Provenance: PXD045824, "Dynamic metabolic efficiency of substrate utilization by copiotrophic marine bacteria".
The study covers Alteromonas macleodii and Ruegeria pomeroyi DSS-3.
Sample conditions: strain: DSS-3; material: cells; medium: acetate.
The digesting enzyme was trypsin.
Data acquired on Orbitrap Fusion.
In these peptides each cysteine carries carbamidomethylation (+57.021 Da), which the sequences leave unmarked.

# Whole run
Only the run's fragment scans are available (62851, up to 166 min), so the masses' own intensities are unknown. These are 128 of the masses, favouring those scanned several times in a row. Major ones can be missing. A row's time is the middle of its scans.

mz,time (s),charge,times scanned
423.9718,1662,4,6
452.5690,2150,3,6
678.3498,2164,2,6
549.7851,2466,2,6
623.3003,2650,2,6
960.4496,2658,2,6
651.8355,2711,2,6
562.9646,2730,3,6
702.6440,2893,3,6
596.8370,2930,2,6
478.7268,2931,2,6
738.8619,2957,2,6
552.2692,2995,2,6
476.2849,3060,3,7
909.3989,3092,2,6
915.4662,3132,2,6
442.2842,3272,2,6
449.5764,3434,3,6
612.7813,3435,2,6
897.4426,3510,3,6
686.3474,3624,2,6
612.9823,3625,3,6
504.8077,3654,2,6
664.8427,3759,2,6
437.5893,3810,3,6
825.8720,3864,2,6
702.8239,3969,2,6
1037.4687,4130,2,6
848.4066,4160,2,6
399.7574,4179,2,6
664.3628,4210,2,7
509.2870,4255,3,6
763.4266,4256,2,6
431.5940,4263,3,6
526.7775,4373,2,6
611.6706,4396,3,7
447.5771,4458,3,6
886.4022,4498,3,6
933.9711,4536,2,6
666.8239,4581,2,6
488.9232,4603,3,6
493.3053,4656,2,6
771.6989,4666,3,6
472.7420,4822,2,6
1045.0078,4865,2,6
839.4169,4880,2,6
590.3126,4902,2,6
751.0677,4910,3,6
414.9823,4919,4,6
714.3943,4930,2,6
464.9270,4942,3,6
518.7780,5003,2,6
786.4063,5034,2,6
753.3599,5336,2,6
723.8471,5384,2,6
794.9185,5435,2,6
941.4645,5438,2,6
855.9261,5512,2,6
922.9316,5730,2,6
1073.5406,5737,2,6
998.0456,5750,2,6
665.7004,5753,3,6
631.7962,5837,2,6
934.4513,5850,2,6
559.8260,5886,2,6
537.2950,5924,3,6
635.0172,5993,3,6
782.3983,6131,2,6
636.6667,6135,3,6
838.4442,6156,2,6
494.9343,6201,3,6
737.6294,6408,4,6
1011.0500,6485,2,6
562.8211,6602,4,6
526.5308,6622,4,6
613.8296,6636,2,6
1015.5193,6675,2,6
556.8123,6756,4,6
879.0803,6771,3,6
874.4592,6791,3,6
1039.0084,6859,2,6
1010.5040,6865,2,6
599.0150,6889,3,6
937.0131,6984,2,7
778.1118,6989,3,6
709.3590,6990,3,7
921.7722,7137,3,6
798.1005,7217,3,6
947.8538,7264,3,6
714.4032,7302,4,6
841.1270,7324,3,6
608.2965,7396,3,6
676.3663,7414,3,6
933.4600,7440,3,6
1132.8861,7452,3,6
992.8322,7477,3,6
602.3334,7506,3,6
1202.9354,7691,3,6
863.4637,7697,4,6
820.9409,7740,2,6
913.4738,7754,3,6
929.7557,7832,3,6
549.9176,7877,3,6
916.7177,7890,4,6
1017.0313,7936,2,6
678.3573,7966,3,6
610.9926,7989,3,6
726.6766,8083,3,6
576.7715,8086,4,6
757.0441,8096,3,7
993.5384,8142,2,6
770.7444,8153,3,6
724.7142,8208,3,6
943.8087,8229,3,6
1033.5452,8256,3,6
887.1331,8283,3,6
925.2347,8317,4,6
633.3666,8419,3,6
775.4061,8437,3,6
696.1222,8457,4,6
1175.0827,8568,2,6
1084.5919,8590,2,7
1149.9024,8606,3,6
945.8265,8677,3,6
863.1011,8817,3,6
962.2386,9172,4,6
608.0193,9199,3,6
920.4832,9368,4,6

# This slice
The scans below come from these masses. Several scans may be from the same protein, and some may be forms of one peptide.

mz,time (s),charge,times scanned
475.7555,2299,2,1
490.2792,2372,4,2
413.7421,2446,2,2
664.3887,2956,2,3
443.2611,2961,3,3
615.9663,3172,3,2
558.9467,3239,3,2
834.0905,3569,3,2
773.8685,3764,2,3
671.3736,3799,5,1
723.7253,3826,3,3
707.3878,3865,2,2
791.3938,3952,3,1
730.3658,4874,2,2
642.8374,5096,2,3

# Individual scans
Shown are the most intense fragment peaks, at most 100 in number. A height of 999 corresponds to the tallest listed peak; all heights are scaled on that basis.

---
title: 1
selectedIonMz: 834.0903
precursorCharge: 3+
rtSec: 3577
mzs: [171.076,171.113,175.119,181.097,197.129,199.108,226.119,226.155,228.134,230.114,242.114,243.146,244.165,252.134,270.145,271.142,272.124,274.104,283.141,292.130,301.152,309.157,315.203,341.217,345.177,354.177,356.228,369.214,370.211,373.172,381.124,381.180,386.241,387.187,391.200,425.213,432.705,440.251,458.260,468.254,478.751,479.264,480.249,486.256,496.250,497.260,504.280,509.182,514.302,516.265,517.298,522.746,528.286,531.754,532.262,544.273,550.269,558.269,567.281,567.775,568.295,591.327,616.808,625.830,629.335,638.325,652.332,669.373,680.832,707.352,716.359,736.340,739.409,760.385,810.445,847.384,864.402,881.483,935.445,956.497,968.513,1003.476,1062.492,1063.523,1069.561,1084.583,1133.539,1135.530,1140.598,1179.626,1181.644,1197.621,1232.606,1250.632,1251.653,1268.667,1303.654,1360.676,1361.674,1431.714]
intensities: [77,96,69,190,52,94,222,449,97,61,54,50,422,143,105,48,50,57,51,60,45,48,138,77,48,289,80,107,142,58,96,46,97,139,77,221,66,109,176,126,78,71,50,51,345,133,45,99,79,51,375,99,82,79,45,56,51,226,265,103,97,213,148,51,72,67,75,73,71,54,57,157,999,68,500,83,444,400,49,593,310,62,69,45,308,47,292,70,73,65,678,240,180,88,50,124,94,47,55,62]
Sequences that fit:
#1 KQVCGYQPTAVAGATSAAPQQAAPK (confidence 0.99)
Protein: Sporulation related protein (SPO2925, Q5LPC3)
Peak labels: y2 244.17, y3 315.20, y4 386.24, y5 514.30, y7 739.41, y7^2+ 370.21, y8 810.45, y9 881.48, y10 968.51, y11 1069.56, y12 1140.60, y13 1197.62, y14 1268.67, b3 356.23, b4 516.27, b6 736.34, b7 864.40, b7^2+ 432.71, b9 1062.49, b9^2+ 531.75, b10 1133.54, b10^2+ 567.28, b11 1232.61, b11^2+ 616.81, b12 1303.65, b12^2+ 652.33, b13 1360.68, b13^2+ 680.83, b14 1431.71, b14^2+ 716.36, y2-18 226.16, y4-17 369.21, y13-18 1179.63, y14-18 1250.63, y14-18^2+ 625.83, b7-17 847.38, b9-18^2+ 522.75, b10-18^2+ 558.27, b14-18^2+ 707.35, internal AV 171.11, internal PT-18 181.10, internal PT 199.11, internal QP 226.12, internal QV 228.13, internal GAT 230.11, internal PTA-18 252.13, internal PTA 270.15, internal QAA 271.14, internal YQ 292.13, internal AGAT 301.15, internal PQQ 354.18, internal CGY 381.12, internal APQQ 425.21, internal PTAVA 440.25, internal PQQAA 496.25, internal CGYQ 509.18, b13 iso1 1361.67
Looks chimeric with: LTDGVPKPVMTPQQR (2+, m/z 833.95): y1 175.12, b4 387.19, b5 486.26, y4 528.29, y5 629.34, y8 956.50, y10 1181.64

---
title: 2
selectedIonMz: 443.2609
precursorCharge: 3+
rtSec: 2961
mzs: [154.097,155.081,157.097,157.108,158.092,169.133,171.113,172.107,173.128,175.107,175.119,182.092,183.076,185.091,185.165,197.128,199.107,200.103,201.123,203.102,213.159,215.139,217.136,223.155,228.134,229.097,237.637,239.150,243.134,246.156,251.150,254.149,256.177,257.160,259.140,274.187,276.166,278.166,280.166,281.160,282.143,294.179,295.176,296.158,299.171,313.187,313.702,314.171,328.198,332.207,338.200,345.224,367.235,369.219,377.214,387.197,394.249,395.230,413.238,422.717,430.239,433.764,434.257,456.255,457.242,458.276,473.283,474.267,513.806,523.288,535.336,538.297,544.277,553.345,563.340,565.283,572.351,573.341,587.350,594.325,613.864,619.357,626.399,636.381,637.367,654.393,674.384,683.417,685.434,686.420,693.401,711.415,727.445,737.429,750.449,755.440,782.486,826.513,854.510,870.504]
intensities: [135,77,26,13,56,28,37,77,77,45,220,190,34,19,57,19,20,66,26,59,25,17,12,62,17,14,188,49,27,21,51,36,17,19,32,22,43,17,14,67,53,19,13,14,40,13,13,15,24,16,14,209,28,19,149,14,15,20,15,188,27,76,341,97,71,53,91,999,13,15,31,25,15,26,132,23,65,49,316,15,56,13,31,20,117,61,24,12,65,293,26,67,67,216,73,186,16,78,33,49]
Sequences that fit:
#1 TTVRPVTVPTTR (confidence 0.99)
Protein: Sporulation related protein (SPO2925, Q5LPC3)
Peak labels: y1 175.12, y2 276.17, y3 377.21, y4 474.27, y4^2+ 237.64, y6 674.38, y8 870.50, y9^2+ 513.81, y10^2+ 563.34, y11^2+ 613.86, b2 203.10, b4 458.28, b5^2+ 278.17, b6 654.39, b7 755.44, b8 854.51, y1-18 157.11, y1-17 158.09, y2-17 259.14, y4-18 456.26, y4-17 457.24, b2-18 185.09, b5-17 538.30, b6-18 636.38, b6-17 637.37, b7-18 737.43, b7-18^2+ 369.22, a2 175.11, a6 626.40, a7 727.45, a8 826.51, internal PV-28 169.13, internal PT-28 171.11, internal TV-28 173.13, internal PV 197.13, internal PT 199.11, internal TV 201.12, internal VR 256.18

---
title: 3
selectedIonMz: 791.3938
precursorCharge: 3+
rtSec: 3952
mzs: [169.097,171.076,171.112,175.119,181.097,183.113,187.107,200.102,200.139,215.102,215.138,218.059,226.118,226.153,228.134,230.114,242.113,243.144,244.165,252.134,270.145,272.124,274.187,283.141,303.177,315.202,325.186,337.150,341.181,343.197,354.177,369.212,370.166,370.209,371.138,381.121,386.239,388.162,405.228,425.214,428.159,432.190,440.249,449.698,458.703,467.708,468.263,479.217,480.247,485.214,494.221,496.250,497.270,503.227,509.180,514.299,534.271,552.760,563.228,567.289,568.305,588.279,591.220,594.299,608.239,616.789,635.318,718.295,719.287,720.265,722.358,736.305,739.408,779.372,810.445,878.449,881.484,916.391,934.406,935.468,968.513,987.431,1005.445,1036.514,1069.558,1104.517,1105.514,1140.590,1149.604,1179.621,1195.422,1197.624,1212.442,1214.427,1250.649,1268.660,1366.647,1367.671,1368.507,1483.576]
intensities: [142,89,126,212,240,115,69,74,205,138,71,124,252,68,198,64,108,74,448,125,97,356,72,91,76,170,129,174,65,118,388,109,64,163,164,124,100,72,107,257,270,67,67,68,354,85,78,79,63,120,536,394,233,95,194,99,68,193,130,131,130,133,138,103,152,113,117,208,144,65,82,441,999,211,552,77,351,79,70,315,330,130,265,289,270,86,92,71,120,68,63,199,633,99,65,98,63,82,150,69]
Compared with scan 1, this peptide measures about 128.09 Da lighter. Recurring here: that scan's y7^2+, y8, y9, y10, y11, y12, y13 and y14. Shifted by that mass: scan 1's b3 to 228.13 (b2 here), b7 to 736.31 (b6 here), b9 to 934.41 (b8 here), b10 to 1005.45 (b9 here), b11 to 1104.52 (b10 here).
Sequences that fit:
#1 QVCGYQPTAVAGATSAAPQQAAPK (confidence 0.99)
Protein: Sporulation related protein (SPO2925, Q5LPC3)
Peak labels: y2 244.17, y3 315.20, y4 386.24, y5 514.30, y7 739.41, y7^2+ 370.21, y8 810.45, y9 881.48, y10 968.51, y11 1069.56, y12 1140.59, y13 1197.62, y14 1268.66, b2 228.13, b3 388.16, b6 736.31, b8 934.41, b9 1005.45, b10 1104.52, y2-18 226.15, y4-17 369.21, y5-17 497.27, y13-18 1179.62, y14-18 1250.65, b3-17 371.14, b4-17 428.16, b5-17 591.22, b6-18 718.30, b6-17 719.29, b8-18 916.39, b9-18 987.43, a2 200.14, internal AP 169.10, internal AV 171.11, internal QA 200.10, internal CG 218.06, internal QP 226.12, internal GAT 230.11, internal PTA-18 252.13, internal PTA 270.15, internal TAVA 343.20, internal PQQ 354.18, internal CGY 381.12, internal APQQ 425.21, internal PTAVA 440.25, internal PQQAA 496.25, internal CGYQ 509.18, b10 iso1 1105.51
Looks chimeric with: LTGCLTGGQVYQAGR (2+, m/z 790.89): y1 175.12, b2 215.14, y3 303.18, b4 432.19, y5 594.30, y8 878.45, y9 935.47, y10 1036.51, y11 1149.60, y13 1366.65

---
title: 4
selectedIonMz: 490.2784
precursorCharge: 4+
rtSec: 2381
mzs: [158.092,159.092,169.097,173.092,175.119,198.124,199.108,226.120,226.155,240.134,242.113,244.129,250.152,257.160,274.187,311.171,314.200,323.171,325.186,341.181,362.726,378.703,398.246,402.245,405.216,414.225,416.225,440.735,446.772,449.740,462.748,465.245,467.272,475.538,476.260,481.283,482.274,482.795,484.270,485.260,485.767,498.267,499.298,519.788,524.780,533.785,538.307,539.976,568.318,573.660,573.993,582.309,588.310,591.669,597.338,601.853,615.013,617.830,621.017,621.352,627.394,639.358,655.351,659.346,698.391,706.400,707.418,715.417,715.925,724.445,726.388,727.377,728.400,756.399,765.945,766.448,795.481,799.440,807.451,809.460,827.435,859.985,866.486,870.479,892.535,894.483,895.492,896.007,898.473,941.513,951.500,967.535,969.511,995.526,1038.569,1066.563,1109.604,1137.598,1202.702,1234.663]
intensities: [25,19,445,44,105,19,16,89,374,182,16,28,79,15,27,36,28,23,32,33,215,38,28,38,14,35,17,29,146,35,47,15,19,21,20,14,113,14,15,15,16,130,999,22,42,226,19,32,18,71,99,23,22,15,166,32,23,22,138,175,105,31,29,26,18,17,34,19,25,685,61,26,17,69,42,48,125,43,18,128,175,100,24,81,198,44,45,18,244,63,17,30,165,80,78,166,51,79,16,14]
Sequences that fit:
#1 PAATSTARPAAAPAPKPQVR (confidence 0.99)
Protein: Sporulation related protein (SPO2925, Q5LPC3)
Peak labels: y1 175.12, y2 274.19, y3 402.25, y4 499.30, y4^2+ 250.15, y5 627.39, y5^2+ 314.20, y6 724.45, y6^2+ 362.73, y7 795.48, y7^2+ 398.25, y8 892.54, y8^2+ 446.77, y12 1202.70, y12^2+ 601.85, y14^2+ 715.42, y15^2+ 765.95, y16^2+ 809.46, y16^3+ 539.98, y17^2+ 859.99, y17^3+ 573.66, y18^3+ 597.34, y19^3+ 621.02, b2 169.10, b3 240.13, b4 341.18, b8 756.40, b8^2+ 378.70, b10^2+ 462.75, b11 995.53, b11^2+ 498.27, b12 1066.56, b12^2+ 533.79, b13^2+ 582.31, b14 1234.66, b14^2+ 617.83, y1-17 158.09, y2-17 257.16, y4-17 482.27, y6-17 707.42, b4-18 323.17, b12-18^2+ 524.78, a8 728.40, a11 967.54, a12 1038.57, internal AT 173.09, internal PQ-28 198.12, internal PQ 226.12, internal PK 226.16, internal AAT 244.13, internal PAAA 311.17, internal PQV 325.19, internal STAR 416.23, y17^3+ iso1 573.99, y19^3+ iso1 621.35, y14^2+ iso1 715.93, y15^2+ iso1 766.45

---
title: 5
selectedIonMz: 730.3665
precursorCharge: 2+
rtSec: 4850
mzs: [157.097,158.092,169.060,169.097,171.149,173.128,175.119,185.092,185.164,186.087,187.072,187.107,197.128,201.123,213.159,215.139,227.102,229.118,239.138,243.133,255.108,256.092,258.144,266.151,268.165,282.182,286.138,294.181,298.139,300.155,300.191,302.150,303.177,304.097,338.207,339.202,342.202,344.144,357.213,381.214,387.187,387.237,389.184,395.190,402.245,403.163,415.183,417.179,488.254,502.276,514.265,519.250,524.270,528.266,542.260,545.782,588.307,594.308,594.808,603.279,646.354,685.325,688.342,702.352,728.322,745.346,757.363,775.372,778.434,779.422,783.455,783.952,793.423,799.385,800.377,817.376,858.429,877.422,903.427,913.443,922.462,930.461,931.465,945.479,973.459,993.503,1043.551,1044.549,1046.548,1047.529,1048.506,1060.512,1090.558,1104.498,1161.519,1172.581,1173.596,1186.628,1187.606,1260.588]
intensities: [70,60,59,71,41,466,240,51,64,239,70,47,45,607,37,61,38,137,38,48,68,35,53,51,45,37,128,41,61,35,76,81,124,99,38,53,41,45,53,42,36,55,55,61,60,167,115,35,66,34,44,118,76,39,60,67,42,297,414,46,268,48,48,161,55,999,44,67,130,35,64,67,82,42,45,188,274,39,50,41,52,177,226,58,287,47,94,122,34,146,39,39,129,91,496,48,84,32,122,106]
Sequences that fit:
#1 NASPPAEFPPASFK (confidence 0.99)
Protein: Sporulation related protein (SPO2925, Q5LPC3)
Peak labels: y2 294.18, y3 381.21, y6 646.35, y7 793.42, y8 922.46, y9 993.50, y10 1090.56, y10^2+ 545.78, y11 1187.61, y11^2+ 594.31, b2 186.09, y9-18^2+ 488.25, b2-17 169.06, b3-18 255.11, b3-17 256.09, a2 158.09, y11^2+ iso1 594.81
Looks chimeric with: SLVGMDIPESEQR (2+, m/z 730.85): y1 175.12, b2 201.12, b3 300.19, y2 303.18, b4 357.21, y4 519.25, b6 603.28, y6 745.35, y7 858.43, y8 973.46, y9 1104.50, y10 1161.52, y11 1260.59

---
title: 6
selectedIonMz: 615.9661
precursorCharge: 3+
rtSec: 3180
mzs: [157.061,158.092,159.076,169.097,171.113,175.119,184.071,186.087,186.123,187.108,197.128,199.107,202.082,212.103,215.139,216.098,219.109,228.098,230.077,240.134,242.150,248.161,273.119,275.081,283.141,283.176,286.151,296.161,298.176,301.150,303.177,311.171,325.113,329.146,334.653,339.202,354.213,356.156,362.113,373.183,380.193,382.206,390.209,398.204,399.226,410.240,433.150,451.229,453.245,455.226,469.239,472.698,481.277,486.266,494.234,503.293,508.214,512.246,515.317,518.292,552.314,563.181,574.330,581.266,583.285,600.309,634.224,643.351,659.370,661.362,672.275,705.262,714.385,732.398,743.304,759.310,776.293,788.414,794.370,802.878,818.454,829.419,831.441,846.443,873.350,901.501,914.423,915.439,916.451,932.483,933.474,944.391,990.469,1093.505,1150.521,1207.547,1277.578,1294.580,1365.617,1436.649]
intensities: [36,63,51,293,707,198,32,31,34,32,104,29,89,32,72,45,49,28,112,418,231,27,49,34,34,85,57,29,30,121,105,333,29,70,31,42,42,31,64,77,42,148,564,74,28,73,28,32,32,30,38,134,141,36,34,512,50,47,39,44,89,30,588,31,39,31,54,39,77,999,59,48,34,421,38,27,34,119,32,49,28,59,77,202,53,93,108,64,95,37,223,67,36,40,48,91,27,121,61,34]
Sequences that fit:
#1 AVAPAAASGGCSNASALSQR (confidence 0.99)
Protein: Sporulation related protein (SPO2925, Q5LPC3)
Peak labels: y1 175.12, y2 303.18, y3 390.21, y4 503.29, y5 574.33, y6 661.36, y7 732.40, y8 846.44, y9 933.47, y10 1093.51, y11 1150.52, y12 1207.55, y13 1294.58, y14 1365.62, y15 1436.65, y17^2+ 802.88, b2 171.11, b3 242.15, b4 339.20, b5 410.24, b6 481.28, b7 552.31, y1-17 158.09, y2-17 286.15, y3-17 373.18, y4-17 486.27, y6-18 643.35, y7-18 714.39, y8-17 829.42, y9-17 916.45, internal AS 159.08, internal AP 169.10, internal SN-18 184.07, internal NA 186.09, internal SN 202.08, internal SQ 216.10, internal APA 240.13, internal SNA 273.12, internal GGC 275.08, internal AAAS 301.15, internal APAA 311.17, internal CSN 362.11, internal PAAAS 398.20, internal CSNA 433.15, internal PAAASG 455.23
Looks chimeric with: TPVTPWGKDTK (2+, m/z 615.33): b2 199.11, y2 248.16, b3 298.18, b4 399.23, y7 831.44, y8 932.48

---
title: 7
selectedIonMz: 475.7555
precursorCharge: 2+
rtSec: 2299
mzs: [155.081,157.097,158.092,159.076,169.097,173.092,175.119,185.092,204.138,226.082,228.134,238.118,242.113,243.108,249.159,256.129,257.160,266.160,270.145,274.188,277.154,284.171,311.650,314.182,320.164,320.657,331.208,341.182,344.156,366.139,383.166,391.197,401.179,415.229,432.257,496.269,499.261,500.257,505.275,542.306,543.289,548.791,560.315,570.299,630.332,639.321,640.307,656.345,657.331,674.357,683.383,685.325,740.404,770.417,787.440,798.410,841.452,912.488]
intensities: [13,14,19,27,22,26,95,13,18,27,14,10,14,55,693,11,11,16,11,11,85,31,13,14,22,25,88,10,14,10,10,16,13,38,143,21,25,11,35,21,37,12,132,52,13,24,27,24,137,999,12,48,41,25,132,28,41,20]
Sequences that fit:
#1 YINQTGVR (confidence 0.99)
Protein: Sporulation related protein (SPO2925, Q5LPC3)
Peak labels: y1 175.12, y2 274.19, y3 331.21, y4 432.26, y5 560.32, y6 674.36, y7 787.44, b2 277.15, b3 391.20, y1-17 158.09, y2-17 257.16, y3-17 314.18, y4-17 415.23, y5-18 542.31, y5-17 543.29, y6-18 656.35, y6-17 657.33, y7-17 770.42, a2 249.16, internal GV 157.10, internal TG 159.08, internal IN 228.13, internal NQ 243.11, internal NQT 344.16, internal NQTG 401.18
Looks chimeric with: ATSASPATGLASQHK (3+, m/z 476.25): b2 173.09, y2 284.17, y4 499.26, y5 570.30, y6 683.38, y7 740.40, y8 841.45, y9 912.49

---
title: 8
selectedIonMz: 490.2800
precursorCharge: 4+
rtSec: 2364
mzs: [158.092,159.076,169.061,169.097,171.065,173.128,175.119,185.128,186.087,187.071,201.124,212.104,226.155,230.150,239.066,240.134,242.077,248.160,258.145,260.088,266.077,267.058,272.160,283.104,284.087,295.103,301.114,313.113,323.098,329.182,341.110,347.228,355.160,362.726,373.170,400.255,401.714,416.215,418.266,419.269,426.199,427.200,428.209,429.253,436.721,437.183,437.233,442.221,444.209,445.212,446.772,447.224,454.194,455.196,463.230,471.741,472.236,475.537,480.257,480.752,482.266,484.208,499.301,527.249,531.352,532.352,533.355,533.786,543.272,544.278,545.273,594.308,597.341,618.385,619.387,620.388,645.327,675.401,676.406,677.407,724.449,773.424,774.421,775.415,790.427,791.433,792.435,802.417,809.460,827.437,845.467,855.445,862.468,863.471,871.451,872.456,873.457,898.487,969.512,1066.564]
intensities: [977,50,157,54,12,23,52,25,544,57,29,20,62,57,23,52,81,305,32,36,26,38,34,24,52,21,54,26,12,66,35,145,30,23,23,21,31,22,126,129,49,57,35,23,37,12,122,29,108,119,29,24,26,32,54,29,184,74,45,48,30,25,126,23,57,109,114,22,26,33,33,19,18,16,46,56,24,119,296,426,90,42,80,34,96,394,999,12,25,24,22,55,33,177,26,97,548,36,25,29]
The same neutral mass and time as scan 4, whose b12, b12^2+, y4, y6, y6^2+, y8^2+, y16^2+ and y18^3+ are here too. So it is probably the same peptide, although on its own this scan gives no match.
Sequences that fit: no peptide assigned

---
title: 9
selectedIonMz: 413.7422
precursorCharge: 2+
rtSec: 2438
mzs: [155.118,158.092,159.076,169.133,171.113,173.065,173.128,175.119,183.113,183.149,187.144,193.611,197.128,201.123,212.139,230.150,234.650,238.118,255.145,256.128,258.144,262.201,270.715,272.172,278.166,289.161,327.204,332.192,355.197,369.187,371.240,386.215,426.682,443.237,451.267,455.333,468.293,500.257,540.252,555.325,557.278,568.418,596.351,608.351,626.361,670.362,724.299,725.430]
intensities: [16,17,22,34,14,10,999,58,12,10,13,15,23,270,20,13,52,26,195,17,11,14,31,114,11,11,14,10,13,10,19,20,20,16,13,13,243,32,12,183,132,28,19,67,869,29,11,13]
Sequences that fit:
#1 TVASPVPR (confidence 0.99)
Protein: Sporulation related protein (SPO2925, Q5LPC3)
Peak labels: y1 175.12, y2 272.17, y3 371.24, y4 468.29, y4^2+ 234.65, y5^2+ 278.17, y6 626.36, y7 725.43, b2 201.12, y1-17 158.09, y2-17 255.15, y4-17 451.27, y6-18 608.35, b2-18 183.11, a2 173.13, internal AS 159.08, internal PV-28 169.13, internal VA 171.11, internal PV 197.13, internal ASP-18 238.12, internal ASP 256.13, internal VAS 258.14, internal VASP 355.20

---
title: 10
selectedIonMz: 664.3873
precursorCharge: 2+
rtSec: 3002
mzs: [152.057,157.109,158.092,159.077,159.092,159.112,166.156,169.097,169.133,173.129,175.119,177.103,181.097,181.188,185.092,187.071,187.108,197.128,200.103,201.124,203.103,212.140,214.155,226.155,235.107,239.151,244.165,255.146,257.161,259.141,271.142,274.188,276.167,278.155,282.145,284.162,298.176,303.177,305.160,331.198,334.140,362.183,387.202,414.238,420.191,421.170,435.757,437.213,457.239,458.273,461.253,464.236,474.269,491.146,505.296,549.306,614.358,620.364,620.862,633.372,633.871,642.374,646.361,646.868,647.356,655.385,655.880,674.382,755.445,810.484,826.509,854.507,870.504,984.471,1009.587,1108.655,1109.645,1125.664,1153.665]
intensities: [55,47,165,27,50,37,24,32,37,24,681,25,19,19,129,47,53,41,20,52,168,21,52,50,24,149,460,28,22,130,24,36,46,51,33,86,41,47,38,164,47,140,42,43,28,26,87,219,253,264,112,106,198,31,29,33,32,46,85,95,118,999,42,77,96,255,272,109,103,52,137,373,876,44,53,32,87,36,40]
Same neutral mass as scan 2, at another charge. Shared peaks include that scan's b4, b7, b8, y1, y2, y4, y6 and y8.
Sequences that fit:
#1 TTVRPVTVPTTR (confidence 0.99)
Protein: Sporulation related protein (SPO2925, Q5LPC3)
Peak labels: y1 175.12, y2 276.17, y4 474.27, y6 674.38, y8 870.50, y8^2+ 435.76, y10 1125.66, b2 203.10, b4 458.27, b7 755.45, b8 854.51, b11 1153.67, y1-18 157.11, y1-17 158.09, y2-17 259.14, y4-17 457.24, y9-17 1009.59, y9-17^2+ 505.30, y10-17 1108.66, b2-18 185.09, b3-18 284.16, parent-18^2+ 655.39, parent-17^2+ 655.88, internal PV-28 169.13, internal TV-28 173.13, internal PV 197.13, internal TV 201.12, internal PVT 298.18

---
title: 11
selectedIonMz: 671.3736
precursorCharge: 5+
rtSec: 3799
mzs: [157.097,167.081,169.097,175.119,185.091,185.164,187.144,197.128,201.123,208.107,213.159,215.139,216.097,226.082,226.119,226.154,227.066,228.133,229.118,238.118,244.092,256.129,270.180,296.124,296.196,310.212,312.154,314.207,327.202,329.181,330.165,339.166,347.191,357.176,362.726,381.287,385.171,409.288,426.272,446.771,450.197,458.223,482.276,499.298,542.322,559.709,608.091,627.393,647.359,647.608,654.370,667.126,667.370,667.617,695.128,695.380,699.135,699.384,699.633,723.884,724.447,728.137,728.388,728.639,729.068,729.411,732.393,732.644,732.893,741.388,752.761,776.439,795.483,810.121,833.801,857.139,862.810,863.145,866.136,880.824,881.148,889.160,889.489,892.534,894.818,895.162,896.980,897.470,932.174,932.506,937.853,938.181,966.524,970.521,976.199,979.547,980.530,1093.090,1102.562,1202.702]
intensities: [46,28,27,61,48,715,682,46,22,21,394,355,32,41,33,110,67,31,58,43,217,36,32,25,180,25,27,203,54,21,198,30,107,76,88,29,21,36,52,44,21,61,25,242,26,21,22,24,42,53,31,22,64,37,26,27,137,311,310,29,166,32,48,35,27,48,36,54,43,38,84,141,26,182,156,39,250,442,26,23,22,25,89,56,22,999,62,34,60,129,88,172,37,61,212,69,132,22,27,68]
Relative to scan 4, this peptide measures about 1394.75 Da heavier. Shared peaks include scan 4's y4, y5, y6, y6^2+, y7, y8, y8^2+ and y12.
Sequences that fit:
#1 VITLDQPSATAAARPAATSTARPAAAPAPKPQVR (confidence 0.99)
Protein: Sporulation related protein (SPO2925, Q5LPC3)
Peak labels: y1 175.12, y4 499.30, y5 627.39, y6 724.45, y6^2+ 362.73, y7 795.48, y8 892.53, y8^2+ 446.77, y12 1202.70, y20^2+ 979.55, y23^3+ 752.76, y24^3+ 776.44, y25^3+ 810.12, y26^3+ 833.80, y27^3+ 862.81, y28^3+ 895.16, y29^3+ 937.85, y30^3+ 976.20, b2 213.16, b3 314.21, b5 542.32, y4-17 482.28, b3-18 296.20, a2 185.16, internal PS-28 157.10, internal PS-18 167.08, internal PA 169.10, internal PS 185.09, internal IT-28 187.14, internal IT-18 197.13, internal LD-28 201.12, internal IT 215.14, internal DQ-28 216.10, internal QP 226.12, internal PK 226.15, internal QV 228.13, internal LD 229.12, internal PSA-18 238.12, internal DQ 244.09, internal PSA 256.13, internal TLD-18 312.15, internal TLD 330.17, internal LDQ 357.18, internal TLDQ 458.22, y27^3+ iso1 863.15, y29^3+ iso1 938.18

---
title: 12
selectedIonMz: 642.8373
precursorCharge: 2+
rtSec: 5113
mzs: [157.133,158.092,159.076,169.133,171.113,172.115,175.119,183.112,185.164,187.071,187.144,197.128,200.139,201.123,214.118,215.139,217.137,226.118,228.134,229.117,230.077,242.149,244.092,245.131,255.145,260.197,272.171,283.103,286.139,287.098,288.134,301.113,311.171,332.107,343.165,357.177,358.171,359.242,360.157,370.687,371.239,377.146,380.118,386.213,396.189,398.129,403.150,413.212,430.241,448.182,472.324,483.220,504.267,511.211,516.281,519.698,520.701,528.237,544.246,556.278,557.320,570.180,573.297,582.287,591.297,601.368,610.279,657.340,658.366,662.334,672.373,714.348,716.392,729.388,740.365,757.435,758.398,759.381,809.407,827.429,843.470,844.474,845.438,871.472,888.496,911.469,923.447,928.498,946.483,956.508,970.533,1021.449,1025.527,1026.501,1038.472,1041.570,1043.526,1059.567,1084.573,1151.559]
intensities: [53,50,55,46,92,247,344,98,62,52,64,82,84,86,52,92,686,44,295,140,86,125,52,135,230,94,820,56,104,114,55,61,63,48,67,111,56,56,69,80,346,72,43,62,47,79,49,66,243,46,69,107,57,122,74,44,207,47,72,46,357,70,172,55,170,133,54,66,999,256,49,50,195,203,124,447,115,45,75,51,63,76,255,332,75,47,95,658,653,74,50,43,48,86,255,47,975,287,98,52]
Sequences that fit:
#1 AGIDGNVTWVPR (confidence 0.99)
Protein: Sporulation related protein (SPO2925, Q5LPC3)
Peak labels: y1 175.12, y2 272.17, y3 371.24, y4 557.32, y5 658.37, y6 757.44, y7 871.47, y8 928.50, y9 1043.53, b3 242.15, b4 357.18, b6 528.24, y1-17 158.09, y2-17 255.15, y8-17 911.47, y9-17 1026.50, b5-18 396.19, b6-17 511.21, b7-17 610.28, internal VP-28 169.13, internal GI 171.11, internal VT-18 183.11, internal VP 197.13, internal VT 201.12, internal NV 214.12, internal ID 229.12, internal GID 286.14, internal DGN 287.10, internal TW 288.13
Looks chimeric with: RADGSGITLVNIGVGPSNAK (3+, m/z 642.68): b6 544.25, y6 573.30, y8 729.39, y10 956.51, b10 970.53, b11 1084.57

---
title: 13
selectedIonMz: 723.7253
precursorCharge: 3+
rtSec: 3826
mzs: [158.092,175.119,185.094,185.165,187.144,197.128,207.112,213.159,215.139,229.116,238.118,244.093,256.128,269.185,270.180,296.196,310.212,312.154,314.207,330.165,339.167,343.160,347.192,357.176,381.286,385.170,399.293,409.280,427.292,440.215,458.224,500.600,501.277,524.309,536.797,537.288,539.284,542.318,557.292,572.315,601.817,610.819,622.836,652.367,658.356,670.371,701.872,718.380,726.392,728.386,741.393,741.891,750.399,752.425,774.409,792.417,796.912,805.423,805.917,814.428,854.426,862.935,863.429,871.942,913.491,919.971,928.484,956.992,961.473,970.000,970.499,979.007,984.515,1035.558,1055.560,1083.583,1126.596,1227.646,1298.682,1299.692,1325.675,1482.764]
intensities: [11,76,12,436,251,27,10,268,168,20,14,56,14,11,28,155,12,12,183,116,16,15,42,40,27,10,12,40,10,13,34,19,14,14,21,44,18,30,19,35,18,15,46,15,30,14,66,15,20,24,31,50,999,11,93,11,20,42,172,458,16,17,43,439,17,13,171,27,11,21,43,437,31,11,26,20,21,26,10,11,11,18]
Against scan 11, this peptide measures about 1183.68 Da lighter. The peaks in common include that scan's b2, b3, b5 and y1.
Sequences that fit:
#1 VITLDQPSATAAARPAATSTAR (confidence 0.99)
Protein: Sporulation related protein (SPO2925, Q5LPC3)
Peak labels: y1 175.12, y8 774.41, y10^2+ 501.28, y11^2+ 536.80, y12^2+ 572.32, y13^2+ 622.84, y14^2+ 658.36, y15^2+ 701.87, y16^2+ 750.40, y17^2+ 814.43, y18^2+ 871.94, y19^2+ 928.48, y20^2+ 979.01, y21^2+ 1035.56, b2 213.16, b3 314.21, b4 427.29, b5 542.32, b6 670.37, y1-17 158.09, y9-17 913.49, y10-17 984.52, y11-17 1055.56, y12-17 1126.60, y13-17 1227.65, y14-17 1298.68, y16-17 1482.76, y16-18^2+ 741.39, y16-17^2+ 741.89, y17-18^2+ 805.42, y17-17^2+ 805.92, y18-18^2+ 862.94, y18-17^2+ 863.43, y19-17^2+ 919.97, y20-18^2+ 970.00, y20-17^2+ 970.50, b3-18 296.20, b4-18 409.28, b5-18 524.31, b6-18 652.37, a2 185.17, a4 399.29, internal IT-28 187.14, internal IT-18 197.13, internal IT 215.14, internal LD 229.12, internal PSA-18 238.12, internal DQ 244.09, internal PSA 256.13, internal TLD-18 312.15, internal TLD 330.17, internal LDQ 357.18, internal TLDQ 458.22, y14-17 iso1 1299.69

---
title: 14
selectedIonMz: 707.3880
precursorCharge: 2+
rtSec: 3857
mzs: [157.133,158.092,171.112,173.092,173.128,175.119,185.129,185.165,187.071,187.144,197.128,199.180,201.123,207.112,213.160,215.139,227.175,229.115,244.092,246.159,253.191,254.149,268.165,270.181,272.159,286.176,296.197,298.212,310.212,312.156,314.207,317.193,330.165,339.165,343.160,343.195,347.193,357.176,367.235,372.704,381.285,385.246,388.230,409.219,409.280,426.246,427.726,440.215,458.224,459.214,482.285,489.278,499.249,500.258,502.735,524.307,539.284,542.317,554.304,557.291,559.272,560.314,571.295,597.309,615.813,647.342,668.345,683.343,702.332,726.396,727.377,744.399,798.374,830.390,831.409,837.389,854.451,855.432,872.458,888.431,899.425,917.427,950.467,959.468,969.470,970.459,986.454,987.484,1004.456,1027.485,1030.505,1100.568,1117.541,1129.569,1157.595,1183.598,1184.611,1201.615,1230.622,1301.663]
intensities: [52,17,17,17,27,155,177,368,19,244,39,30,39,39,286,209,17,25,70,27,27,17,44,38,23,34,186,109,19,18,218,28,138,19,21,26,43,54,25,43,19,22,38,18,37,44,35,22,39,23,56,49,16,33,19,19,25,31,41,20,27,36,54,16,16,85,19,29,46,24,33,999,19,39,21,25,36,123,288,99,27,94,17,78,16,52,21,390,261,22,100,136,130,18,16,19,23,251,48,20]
Against scan 13, this peptide measures about 755.39 Da lighter. Shared peaks include that scan's b2, b3, b5 and y1. Moved by the same mass, divided by the ion's charge: scan 13's y16^2+ to 372.70 (y8^2+ here).
Sequences that fit:
#1 VITLDQPSATAAAR (confidence 0.99)
Protein: Sporulation related protein (SPO2925, Q5LPC3)
Peak labels: y1 175.12, y2 246.16, y3 317.19, y4 388.23, y5 489.28, y6 560.31, y7 647.34, y8 744.40, y8^2+ 372.70, y9 872.46, y10 987.48, y11 1100.57, y12 1201.62, b2 213.16, b3 314.21, b5 542.32, y1-17 158.09, y8-17 727.38, y9-17 855.43, y9-18^2+ 427.73, y10-18 969.47, y10-17 970.46, y12-18 1183.60, b3-18 296.20, b4-18 409.28, b5-18 524.31, a2 185.17, internal AT 173.09, internal IT-28 187.14, internal IT-18 197.13, internal IT 215.14, internal DQ 244.09, internal TLD-18 312.16, internal TLD 330.17, internal LDQ 357.18, internal TLDQ 458.22, internal PSATAA 499.25, y12-18 iso1 1184.61

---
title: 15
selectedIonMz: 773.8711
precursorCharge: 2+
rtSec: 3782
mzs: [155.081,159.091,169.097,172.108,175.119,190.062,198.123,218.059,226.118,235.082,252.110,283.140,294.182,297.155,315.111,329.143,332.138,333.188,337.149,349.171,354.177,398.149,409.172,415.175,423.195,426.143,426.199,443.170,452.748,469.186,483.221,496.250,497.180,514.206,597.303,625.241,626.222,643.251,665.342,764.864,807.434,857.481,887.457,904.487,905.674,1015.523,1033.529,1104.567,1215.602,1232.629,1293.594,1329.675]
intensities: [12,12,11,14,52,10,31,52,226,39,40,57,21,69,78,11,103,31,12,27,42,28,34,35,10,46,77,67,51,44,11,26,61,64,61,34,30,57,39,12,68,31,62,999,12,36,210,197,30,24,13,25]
Sequences that fit:
#1 CGPQAEPPITYGTR (confidence 0.99)
Protein: Sporulation related protein (SPO2925, Q5LPC3)
Peak labels: y1 175.12, y3 333.19, y4 496.25, y5 597.30, y7 807.43, y8 904.49, y8^2+ 452.75, y9 1033.53, y10 1104.57, y11 1232.63, y12 1329.68, y12^2+ 665.34, b2 218.06, b3 315.11, b4 443.17, b5 514.21, b6 643.25, y8-17 887.46, y9-18 1015.52, y11-17 1215.60, b4-17 426.14, b5-17 497.18, b6-18 625.24, b6-17 626.22, a2 190.06, a4 415.18, parent-18^2+ 764.86, internal GP 155.08, internal PQ-28 198.12, internal PQ 226.12, internal GPQ 283.14, internal PQA 297.16, internal QAE 329.14, internal GPQA 354.18, internal PQAE 426.20

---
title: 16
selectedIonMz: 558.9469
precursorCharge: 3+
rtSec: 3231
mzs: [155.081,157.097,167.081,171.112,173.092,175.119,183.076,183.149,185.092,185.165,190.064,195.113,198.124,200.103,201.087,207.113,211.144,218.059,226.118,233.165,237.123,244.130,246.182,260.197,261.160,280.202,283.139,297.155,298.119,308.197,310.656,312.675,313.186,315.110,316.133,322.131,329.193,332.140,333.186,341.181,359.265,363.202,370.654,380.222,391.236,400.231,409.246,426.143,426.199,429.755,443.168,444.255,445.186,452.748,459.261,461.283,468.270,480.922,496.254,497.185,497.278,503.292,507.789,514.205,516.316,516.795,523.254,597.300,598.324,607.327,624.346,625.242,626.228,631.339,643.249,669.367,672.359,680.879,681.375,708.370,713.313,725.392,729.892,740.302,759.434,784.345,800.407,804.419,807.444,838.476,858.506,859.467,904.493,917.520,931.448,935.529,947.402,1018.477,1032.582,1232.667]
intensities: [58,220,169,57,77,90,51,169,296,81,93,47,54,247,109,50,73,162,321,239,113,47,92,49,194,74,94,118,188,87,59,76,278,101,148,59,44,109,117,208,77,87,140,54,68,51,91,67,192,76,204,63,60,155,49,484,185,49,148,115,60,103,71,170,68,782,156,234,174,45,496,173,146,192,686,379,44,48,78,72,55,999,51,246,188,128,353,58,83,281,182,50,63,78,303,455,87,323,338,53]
Relative to scan 15, the neutral mass is about 128.09 Da heavier. Recurring here: scan 15's b2, b3, b4, b5 and b6. Moved by the same mass: that scan's y3 to 461.28 (y4 here), y4 to 624.35 (y5 here), y5 to 725.39 (y6 here), y7 to 935.53 (y8 here), y8 to 1032.58 (y9 here).
Sequences that fit:
#1 CGPQAEPPITYGTRK (confidence 0.99)
Protein: Sporulation related protein (SPO2925, Q5LPC3)
Peak labels: y4 461.28, y5 624.35, y5^2+ 312.68, y6 725.39, y6^2+ 363.20, y7 838.48, y8 935.53, y8^2+ 468.27, y9 1032.58, y9^2+ 516.80, y11 1232.67, b2 218.06, b3 315.11, b4 443.17, b5 514.21, b6 643.25, b7 740.30, y4-17 444.26, y6-17 708.37, y8-18 917.52, y8-18^2+ 459.26, y9-18^2+ 507.79, b4-17 426.14, b5-17 497.19, b6-18 625.24, b6-17 626.23, a2 190.06, internal GP 155.08, internal AE-28 173.09, internal AE-18 183.08, internal PI-28 183.15, internal PP 195.11, internal PQ-28 198.12, internal QA 200.10, internal AE 201.09, internal PI 211.14, internal PQ 226.12, internal GPQ 283.14, internal PQA 297.16, internal PPI 308.20, internal PPIT 409.25, internal PQAE 426.20, internal PQAEP 523.25

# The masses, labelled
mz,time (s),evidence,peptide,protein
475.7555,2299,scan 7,YINQTGVR,Sporulation related protein (Q5LPC3)
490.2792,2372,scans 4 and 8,PAATSTARPAAAPAPKPQVR,Sporulation related protein (Q5LPC3)
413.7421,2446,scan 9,TVASPVPR,Sporulation related protein (Q5LPC3)
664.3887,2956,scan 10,TTVRPVTVPTTR,Sporulation related protein (Q5LPC3)
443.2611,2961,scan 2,TTVRPVTVPTTR,Sporulation related protein (Q5LPC3)
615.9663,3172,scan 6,AVAPAAASGGCSNASALSQR,Sporulation related protein (Q5LPC3)
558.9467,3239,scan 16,CGPQAEPPITYGTRK,Sporulation related protein (Q5LPC3)
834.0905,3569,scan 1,KQVCGYQPTAVAGATSAAPQQAAPK,Sporulation related protein (Q5LPC3)
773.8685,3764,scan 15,CGPQAEPPITYGTR,Sporulation related protein (Q5LPC3)
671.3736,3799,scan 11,VITLDQPSATAAARPAATSTARPAAAPAPKPQVR,Sporulation related protein (Q5LPC3)
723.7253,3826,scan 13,VITLDQPSATAAARPAATSTAR,Sporulation related protein (Q5LPC3)
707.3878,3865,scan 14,VITLDQPSATAAAR,Sporulation related protein (Q5LPC3)
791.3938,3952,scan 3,QVCGYQPTAVAGATSAAPQQAAPK,Sporulation related protein (Q5LPC3)
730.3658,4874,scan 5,NASPPAEFPPASFK,Sporulation related protein (Q5LPC3)
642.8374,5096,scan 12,AGIDGNVTWVPR,Sporulation related protein (Q5LPC3)

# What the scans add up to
- Scans 1, 2, 3, 4, 5, 6, 7, 9, 10, 11, 12, 13, 14, 15 and 16: 14 peptides of Sporulation related protein (SPO2925, Q5LPC3). These scans cover residues 28-41, 56-67, 73-139, 148-159 and 185-227 of its 386 residues.